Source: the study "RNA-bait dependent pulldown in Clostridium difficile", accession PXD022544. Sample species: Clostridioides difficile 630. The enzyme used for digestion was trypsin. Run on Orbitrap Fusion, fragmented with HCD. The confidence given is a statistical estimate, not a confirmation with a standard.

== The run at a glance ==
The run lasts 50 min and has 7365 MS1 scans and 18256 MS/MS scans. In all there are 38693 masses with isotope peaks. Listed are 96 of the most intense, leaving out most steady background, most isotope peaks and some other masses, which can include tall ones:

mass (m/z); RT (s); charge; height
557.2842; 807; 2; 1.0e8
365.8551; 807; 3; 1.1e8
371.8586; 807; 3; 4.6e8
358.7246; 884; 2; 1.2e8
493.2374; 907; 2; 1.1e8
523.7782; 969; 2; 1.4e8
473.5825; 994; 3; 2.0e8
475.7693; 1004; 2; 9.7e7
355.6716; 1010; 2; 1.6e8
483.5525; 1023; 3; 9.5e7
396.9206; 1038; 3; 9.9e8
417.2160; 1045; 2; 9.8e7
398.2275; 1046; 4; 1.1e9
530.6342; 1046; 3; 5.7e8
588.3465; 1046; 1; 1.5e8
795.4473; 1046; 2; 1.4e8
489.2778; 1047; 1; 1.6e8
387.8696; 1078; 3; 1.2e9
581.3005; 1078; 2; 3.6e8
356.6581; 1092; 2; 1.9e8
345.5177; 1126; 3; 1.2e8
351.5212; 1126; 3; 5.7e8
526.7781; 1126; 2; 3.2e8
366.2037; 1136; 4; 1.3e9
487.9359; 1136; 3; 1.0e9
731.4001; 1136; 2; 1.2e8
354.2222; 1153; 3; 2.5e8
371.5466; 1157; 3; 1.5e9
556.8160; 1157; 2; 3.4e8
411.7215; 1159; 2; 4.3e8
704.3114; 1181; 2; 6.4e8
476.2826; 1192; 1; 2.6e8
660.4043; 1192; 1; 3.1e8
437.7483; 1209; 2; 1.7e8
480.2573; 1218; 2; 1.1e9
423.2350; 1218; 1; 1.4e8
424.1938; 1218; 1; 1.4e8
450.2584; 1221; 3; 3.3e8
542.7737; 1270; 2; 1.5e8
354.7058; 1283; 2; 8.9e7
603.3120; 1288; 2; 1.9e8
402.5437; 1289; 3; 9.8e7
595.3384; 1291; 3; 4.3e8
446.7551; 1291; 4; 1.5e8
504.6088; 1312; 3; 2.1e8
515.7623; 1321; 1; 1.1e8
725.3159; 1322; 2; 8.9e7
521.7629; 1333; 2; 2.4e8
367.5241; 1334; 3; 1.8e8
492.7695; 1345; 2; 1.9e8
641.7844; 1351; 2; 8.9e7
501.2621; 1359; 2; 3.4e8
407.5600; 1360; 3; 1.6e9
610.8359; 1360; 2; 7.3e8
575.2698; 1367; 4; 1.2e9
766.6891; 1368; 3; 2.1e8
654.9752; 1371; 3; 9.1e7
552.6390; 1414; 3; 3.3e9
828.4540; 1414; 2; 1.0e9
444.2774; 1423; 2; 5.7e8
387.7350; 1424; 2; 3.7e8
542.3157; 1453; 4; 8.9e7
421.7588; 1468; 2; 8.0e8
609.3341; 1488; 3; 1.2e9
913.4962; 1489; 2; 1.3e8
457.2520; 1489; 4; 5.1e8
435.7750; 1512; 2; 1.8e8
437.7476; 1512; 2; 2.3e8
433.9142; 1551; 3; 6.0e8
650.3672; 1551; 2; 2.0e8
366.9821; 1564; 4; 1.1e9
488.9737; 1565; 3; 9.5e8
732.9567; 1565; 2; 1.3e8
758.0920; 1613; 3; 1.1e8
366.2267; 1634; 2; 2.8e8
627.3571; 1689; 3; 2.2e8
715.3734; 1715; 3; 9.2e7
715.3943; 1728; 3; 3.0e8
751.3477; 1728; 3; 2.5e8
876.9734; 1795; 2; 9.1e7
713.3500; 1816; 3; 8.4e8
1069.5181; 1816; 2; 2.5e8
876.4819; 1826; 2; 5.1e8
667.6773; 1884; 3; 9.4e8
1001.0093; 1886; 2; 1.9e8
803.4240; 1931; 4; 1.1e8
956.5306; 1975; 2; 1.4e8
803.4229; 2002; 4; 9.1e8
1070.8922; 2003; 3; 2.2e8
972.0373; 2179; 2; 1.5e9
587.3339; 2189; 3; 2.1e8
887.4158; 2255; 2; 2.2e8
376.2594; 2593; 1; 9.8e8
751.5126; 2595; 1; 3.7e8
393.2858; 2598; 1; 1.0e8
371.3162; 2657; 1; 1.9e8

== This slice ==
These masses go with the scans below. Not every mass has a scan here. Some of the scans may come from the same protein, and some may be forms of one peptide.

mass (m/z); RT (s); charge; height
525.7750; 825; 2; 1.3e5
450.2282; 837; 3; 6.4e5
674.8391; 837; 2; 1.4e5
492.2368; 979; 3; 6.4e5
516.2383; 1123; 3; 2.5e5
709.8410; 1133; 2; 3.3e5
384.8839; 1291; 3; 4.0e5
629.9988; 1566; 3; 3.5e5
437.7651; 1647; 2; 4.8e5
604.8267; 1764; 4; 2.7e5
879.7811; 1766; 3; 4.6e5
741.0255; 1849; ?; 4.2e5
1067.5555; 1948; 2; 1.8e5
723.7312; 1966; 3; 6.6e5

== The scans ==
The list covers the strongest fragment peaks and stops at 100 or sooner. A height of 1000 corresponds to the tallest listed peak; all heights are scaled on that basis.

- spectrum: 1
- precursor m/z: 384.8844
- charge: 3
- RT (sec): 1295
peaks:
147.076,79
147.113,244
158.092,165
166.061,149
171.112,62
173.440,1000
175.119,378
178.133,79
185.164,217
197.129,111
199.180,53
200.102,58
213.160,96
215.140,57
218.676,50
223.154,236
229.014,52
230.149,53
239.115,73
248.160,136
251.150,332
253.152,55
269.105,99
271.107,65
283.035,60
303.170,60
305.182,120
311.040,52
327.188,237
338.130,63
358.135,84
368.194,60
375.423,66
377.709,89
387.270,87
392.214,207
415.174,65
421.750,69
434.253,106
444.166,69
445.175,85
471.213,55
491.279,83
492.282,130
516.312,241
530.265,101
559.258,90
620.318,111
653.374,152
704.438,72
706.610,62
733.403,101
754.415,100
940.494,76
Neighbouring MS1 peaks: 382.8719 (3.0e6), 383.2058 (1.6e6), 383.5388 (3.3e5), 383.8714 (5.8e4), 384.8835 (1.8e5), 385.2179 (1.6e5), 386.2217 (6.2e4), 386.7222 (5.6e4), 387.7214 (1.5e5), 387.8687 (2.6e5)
Peptide: IVADTHEVLR
Assignment confidence: 99%
Source protein: Methionine aminopeptidase (map1, Q18CI4)
Annotated peaks: 158.092 = y1-NH3, 175.119 = y1, 185.164 = a2, 213.160 = b2, 327.188 = y5^2, 377.709 = y6^2, 387.270 = y3, 516.312 = y4, 653.374 = y5, 754.415 = y6, 940.494 = y8

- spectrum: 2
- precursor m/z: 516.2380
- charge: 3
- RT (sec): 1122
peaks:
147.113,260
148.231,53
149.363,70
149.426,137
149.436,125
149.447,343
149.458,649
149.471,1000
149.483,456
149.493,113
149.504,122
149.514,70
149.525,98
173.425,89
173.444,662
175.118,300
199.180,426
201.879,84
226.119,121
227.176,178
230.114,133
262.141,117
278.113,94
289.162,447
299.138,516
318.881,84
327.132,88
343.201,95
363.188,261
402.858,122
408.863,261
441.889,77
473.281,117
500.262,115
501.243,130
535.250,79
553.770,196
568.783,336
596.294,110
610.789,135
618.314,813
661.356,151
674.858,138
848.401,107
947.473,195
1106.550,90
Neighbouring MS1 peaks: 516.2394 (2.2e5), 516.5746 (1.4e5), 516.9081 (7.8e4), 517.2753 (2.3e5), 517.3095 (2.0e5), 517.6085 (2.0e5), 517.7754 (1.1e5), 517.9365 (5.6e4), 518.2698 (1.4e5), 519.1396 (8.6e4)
Peptide: YYNSDDKNAITDK
Assignment confidence: 99%
Source protein: Precursor of the S-layer proteins (slpA, Q183M8)
Annotated peaks: 147.113 = y1, 262.141 = y2, 299.138 = a2, 327.132 = b2, 363.188 = y3, 501.243 = y9-H2O^2, 553.770 = y10^2, 610.789 = y11^2, 661.356 = y6, 1106.550 = y10

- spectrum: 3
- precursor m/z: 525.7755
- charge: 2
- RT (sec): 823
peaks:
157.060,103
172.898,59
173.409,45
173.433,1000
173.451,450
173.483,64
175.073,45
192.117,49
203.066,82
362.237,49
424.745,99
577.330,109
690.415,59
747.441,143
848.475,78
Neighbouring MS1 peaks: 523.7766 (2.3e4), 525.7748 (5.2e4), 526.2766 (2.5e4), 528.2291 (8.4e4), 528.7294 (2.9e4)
Peptide: SDTGINTSKK
Assignment confidence: 99%
Source protein: Precursor of the S-layer proteins (slpA, Q183M8)
Annotated peaks: 175.073 = a2, 203.066 = b2, 362.237 = y3, 424.745 = y8^2, 577.330 = y5, 690.415 = y6, 747.441 = y7, 848.475 = y8

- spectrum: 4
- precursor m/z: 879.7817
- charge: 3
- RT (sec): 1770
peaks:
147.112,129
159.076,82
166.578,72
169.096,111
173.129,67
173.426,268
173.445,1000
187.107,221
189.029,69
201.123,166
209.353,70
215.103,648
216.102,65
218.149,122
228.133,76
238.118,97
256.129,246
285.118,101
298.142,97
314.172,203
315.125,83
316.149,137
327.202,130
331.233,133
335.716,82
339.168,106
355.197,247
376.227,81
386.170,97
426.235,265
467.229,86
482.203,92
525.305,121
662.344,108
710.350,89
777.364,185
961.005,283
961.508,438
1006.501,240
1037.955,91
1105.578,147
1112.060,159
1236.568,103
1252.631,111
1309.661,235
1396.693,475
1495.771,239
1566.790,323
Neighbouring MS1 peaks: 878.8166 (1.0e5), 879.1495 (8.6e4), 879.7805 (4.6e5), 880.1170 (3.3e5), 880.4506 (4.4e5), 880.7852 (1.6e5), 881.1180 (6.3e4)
Peptide: VDVTGGSTPSAVAVSGFVTKDDTDLAK
Assignment confidence: 99%
Source protein: Precursor of the S-layer proteins (slpA, Q183M8)
Annotated peaks: 147.112 = y1, 159.076 = internal-TG, 187.107 = a2, 201.123 = y2-NH3, 215.103 = b2, 218.149 = y2, 238.118 = internal-PSA-H2O, 256.129 = internal-PSA, 298.142 = internal-DVT-H2O, 314.172 = b3, 316.149 = internal-DVT, 331.233 = y3, 355.197 = internal-PSAV, 426.235 = internal-PSAVA, 525.305 = internal-PSAVAV, 662.344 = y6, 777.364 = y7, 961.005 = y19^2, 961.508 = y19^2 isotope, 1006.501 = y9, 1105.578 = y10, 1112.060 = y23^2, 1252.631 = y11, 1309.661 = y12, 1396.693 = y13, 1495.771 = y14, 1566.790 = y15

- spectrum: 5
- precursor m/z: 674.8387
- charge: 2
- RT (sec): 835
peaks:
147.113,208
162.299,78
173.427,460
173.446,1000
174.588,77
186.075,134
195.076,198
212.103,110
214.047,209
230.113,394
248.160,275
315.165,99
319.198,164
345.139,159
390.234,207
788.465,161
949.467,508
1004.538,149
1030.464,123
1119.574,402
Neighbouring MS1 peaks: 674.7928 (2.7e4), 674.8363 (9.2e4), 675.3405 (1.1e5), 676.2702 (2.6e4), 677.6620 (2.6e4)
Peptide: TQDSEGKNVAATK
Assignment confidence: 95%
Source protein: Precursor of the S-layer proteins (slpA, Q183M8)
Annotated peaks: 147.113 = y1, 212.103 = b2-H2O, 230.113 = b2, 248.160 = y2, 315.165 = internal-EGK, 319.198 = y3, 345.139 = b3, 390.234 = y4, 788.465 = y8, 1004.538 = y10, 1030.464 = b10, 1119.574 = y11

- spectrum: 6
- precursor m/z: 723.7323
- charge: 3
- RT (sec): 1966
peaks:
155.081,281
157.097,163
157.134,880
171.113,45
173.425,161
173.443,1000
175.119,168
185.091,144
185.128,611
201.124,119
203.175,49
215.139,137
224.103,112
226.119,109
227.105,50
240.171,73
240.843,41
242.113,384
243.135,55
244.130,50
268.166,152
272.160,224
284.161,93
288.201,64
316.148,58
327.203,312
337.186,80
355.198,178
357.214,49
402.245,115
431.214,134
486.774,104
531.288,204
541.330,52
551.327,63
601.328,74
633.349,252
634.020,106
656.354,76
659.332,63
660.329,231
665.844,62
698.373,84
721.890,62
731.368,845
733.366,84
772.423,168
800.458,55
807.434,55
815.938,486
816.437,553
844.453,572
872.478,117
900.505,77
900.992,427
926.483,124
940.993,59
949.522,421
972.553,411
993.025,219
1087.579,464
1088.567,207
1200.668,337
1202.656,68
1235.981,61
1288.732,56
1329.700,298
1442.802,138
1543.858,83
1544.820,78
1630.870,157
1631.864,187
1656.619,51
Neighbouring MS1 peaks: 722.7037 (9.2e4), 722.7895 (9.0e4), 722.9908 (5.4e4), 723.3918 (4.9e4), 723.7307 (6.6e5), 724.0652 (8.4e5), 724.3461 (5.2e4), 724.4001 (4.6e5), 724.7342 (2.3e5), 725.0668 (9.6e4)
Peptide: AISPGISTLELDKIAEENIR
Assignment confidence: 99%
Source protein: Methionine aminopeptidase (map1, Q18CI4)
Annotated peaks: 155.081 = internal-PG, 157.097 = internal-SP-CO, 157.134 = a2, 171.113 = internal-GI, 175.119 = y1, 185.091 = internal-SP, 185.128 = b2, 201.124 = internal-IS, 215.139 = internal-TL, 224.103 = internal-SPG-H2O, 242.113 = internal-SPG, 243.135 = internal-LE, 244.130 = internal-DK, 268.166 = internal-PGI, 272.160 = b3, 288.201 = y2, 355.198 = internal-ISPG, 357.214 = internal-LDK, 402.245 = y3, 431.214 = internal-STLE, 486.774 = y8^2, 531.288 = y4, 633.349 = y17^3, 656.354 = y11-H2O^2, 660.329 = y5, 721.890 = y12^2, 731.368 = y6, 772.423 = y13^2, 807.434 = y14-NH3^2, 815.938 = y14^2, 816.437 = y14^2 isotope, 844.453 = y7, 872.478 = y15^2, 900.992 = y16^2, 940.993 = y17-NH3^2, 949.522 = y17^2, 972.553 = y8, 993.025 = y18^2, 1087.579 = y9, 1200.668 = y10, 1329.700 = y11, 1442.802 = y12, 1543.858 = y13, 1630.870 = y14, 1631.864 = y14 isotope

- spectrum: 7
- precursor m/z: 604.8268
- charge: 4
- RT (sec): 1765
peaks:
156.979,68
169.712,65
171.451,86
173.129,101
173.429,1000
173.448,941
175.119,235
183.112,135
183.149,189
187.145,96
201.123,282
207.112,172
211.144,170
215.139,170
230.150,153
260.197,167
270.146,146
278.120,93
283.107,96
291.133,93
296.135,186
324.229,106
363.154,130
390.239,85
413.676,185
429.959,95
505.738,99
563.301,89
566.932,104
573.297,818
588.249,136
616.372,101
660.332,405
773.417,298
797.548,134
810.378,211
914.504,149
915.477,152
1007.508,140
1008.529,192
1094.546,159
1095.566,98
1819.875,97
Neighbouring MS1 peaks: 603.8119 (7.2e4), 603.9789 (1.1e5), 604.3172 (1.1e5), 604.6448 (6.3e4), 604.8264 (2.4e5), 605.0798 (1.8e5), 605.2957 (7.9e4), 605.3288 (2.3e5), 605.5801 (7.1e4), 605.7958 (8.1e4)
Peptide: SAHYEHTIAITEHEPLILTKL
Assignment confidence: 90%
Source protein: Methionine aminopeptidase (map1, Q18CI4)
Annotated peaks: 260.197 = y2, 296.135 = b3, 363.154 = b6^2, 413.676 = b7^2, 505.738 = b9^2, 797.548 = y7, 810.378 = b14^2

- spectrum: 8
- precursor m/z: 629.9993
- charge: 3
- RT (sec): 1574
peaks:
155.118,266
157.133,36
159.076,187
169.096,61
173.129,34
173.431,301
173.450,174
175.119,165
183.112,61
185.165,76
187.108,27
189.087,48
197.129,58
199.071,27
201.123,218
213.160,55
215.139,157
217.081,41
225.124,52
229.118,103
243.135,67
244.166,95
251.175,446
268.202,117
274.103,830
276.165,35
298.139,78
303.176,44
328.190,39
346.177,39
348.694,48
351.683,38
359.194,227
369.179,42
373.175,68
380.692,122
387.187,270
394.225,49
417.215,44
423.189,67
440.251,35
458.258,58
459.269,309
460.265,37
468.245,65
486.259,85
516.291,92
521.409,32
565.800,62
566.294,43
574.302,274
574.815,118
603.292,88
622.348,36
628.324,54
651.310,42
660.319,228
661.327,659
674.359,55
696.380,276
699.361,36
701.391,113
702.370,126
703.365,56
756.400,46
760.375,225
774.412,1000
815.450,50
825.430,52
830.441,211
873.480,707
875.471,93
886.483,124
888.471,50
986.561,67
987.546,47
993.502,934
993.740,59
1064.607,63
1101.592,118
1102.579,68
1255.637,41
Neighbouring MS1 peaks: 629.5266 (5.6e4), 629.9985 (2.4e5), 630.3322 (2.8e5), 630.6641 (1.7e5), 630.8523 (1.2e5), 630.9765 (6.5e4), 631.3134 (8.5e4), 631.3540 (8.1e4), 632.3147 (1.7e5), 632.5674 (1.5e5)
Peptide: LREGM[Oxidation]VIAIEPM[Oxidation]VNAGR
Assignment confidence: 90%
Source protein: Methionine aminopeptidase (map1, Q18CI4)
Annotated peaks: 175.119 = y1, 303.176 = y3, 348.694 = y7-CH4SO^2, 351.683 = b6^2, 380.692 = y7^2, 417.215 = y4, 516.291 = y5, 603.292 = b5, 696.380 = y7-CH4SO, 702.370 = b6, 760.375 = y7, 815.450 = b7, 886.483 = b8, 1064.607 = b10-CH4SO

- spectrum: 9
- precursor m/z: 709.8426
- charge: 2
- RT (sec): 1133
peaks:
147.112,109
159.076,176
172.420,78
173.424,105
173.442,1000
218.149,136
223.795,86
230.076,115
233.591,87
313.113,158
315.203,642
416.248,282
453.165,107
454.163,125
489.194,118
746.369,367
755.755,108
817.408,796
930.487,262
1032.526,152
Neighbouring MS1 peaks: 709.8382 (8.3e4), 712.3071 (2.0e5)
Peptide: SANDTIASQDTPAK
Assignment confidence: 99%
Source protein: Precursor of the S-layer proteins (slpA, Q183M8)
Annotated peaks: 147.112 = y1, 159.076 = b2, 218.149 = y2, 230.076 = internal-ND, 315.203 = y3, 416.248 = y4, 489.194 = b5, 746.369 = y7, 817.408 = y8, 930.487 = y9

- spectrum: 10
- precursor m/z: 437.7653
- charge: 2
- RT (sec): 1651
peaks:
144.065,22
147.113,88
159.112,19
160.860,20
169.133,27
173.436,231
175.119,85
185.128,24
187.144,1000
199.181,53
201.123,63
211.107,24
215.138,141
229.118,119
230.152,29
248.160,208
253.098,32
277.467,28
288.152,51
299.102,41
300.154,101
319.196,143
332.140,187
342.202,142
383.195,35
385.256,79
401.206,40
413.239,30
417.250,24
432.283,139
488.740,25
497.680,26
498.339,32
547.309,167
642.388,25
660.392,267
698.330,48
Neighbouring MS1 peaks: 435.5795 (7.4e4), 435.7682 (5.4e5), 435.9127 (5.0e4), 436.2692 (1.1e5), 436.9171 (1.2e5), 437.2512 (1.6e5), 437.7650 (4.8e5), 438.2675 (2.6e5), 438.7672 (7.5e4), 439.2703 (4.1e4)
Peptide: TLIDIATK
Assignment confidence: 99%
Source protein: Precursor of the S-layer proteins (slpA, Q183M8)
Annotated peaks: 147.113 = y1, 185.128 = internal-IA, 187.144 = a2, 201.123 = internal-ID-CO, 215.138 = b2, 229.118 = internal-ID, 230.152 = y2-H2O, 248.160 = y2, 300.154 = internal-DIA, 319.196 = y3, 342.202 = internal-LID, 413.239 = internal-IDIA, 432.283 = y4, 547.309 = y5, 642.388 = y6-H2O, 660.392 = y6

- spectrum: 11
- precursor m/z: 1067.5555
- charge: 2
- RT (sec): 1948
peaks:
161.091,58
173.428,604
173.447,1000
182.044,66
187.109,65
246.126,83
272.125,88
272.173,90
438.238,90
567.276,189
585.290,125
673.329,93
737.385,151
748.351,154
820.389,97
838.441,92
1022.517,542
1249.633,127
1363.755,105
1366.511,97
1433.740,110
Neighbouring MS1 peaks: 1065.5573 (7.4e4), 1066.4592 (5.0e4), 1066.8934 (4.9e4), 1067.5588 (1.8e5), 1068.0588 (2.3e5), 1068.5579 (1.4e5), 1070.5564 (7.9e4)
Peptide: VGDSTAGIAINLPSTGLEYAGK
Assignment confidence: 90%
Source protein: Precursor of the S-layer proteins (slpA, Q183M8)
Annotated peaks: 187.109 = y2-NH3, 272.125 = b3, 438.238 = y4, 567.276 = y5, 585.290 = internal-PSTGLE, 737.385 = y7, 838.441 = y8, 1022.517 = y10, 1249.633 = y12, 1433.740 = y14

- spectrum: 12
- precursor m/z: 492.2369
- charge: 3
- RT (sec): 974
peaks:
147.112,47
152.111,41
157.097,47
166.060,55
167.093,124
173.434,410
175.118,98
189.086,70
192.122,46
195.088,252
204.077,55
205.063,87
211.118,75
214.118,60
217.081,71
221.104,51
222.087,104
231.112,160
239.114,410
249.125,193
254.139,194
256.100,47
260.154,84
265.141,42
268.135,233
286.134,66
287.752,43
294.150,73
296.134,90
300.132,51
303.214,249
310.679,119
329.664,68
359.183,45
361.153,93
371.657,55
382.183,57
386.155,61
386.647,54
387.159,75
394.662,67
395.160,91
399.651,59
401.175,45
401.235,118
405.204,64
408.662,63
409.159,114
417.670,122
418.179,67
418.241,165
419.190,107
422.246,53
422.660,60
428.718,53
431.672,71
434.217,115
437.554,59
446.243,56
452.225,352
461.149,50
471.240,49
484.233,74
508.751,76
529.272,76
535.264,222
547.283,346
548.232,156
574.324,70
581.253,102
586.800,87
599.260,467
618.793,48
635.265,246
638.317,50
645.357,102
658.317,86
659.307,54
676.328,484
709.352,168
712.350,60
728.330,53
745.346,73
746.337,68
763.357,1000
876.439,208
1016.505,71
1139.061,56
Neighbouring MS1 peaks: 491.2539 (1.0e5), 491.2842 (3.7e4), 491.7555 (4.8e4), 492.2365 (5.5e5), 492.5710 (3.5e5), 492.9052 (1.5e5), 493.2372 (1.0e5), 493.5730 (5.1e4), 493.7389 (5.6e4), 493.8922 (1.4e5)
Peptide: THGVGM[Oxidation]ISEEDRK
Assignment confidence: 99%
Source protein: Methionine aminopeptidase (map1, Q18CI4)
Annotated peaks: 147.112 = y1, 152.111 = y2^2, 157.097 = internal-GV, 167.093 = internal-HG-CO, 189.086 = internal-SE-CO, 195.088 = internal-HG, 205.063 = internal-GM[Oxidation], 211.118 = a2, 214.118 = internal-GVG, 217.081 = internal-SE, 221.104 = b2-H2O, 239.114 = b2, 265.141 = y4-H2O^2, 296.134 = b3, 300.132 = b6^2, 303.214 = y2, 329.664 = y5-H2O^2, 361.153 = internal-GVGM[Oxidation], 382.183 = y6^2, 401.175 = internal-EDR, 418.241 = y3, 434.217 = b5-H2O, 452.225 = b5, 461.149 = internal-SEED, 529.272 = y4-H2O, 535.264 = b6-CH4SO, 547.283 = y4, 581.253 = b6-H2O, 586.800 = y11-CH4SO^2, 599.260 = b6, 618.793 = y11^2, 658.317 = y5-H2O, 676.328 = y5, 712.350 = b7, 745.346 = y6-H2O, 746.337 = y6-NH3, 763.357 = y6, 876.439 = y7, 1016.505 = y9-CH4SO

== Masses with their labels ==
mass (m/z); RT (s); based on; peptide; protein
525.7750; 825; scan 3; SDTGINTSKK; slpA
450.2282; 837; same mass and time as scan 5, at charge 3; TQDSEGKNVAATK; slpA
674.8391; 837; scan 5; TQDSEGKNVAATK; slpA
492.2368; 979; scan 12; THGVGM[Oxidation]ISEEDRK; map1
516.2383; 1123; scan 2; YYNSDDKNAITDK; slpA
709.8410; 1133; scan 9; SANDTIASQDTPAK; slpA
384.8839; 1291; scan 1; IVADTHEVLR; map1
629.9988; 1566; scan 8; LREGM[Oxidation]VIAIEPM[Oxidation]VNAGR; map1
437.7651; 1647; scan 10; TLIDIATK; slpA
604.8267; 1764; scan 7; SAHYEHTIAITEHEPLILTKL; map1
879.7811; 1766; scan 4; VDVTGGSTPSAVAVSGFVTKDDTDLAK; slpA
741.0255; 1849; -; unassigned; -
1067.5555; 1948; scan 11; VGDSTAGIAINLPSTGLEYAGK; slpA
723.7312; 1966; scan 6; AISPGISTLELDKIAEENIR; map1

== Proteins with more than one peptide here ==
- Scans 1, 6, 7, 8 and 12: 5 peptides of Methionine aminopeptidase (map1, Q18CI4). These scans cover residues 19-28, 30-49, 109-121, 192-208 and 228-248 of its 248 residues.
- Scans 2, 3, 4, 5, 9, 10 and 11: 7 peptides of Precursor of the S-layer proteins (slpA, Q183M8). These scans cover residues 138-145, 154-166, 204-225, 237-263, 345-358, 405-417 and 471-480 of its 719 residues.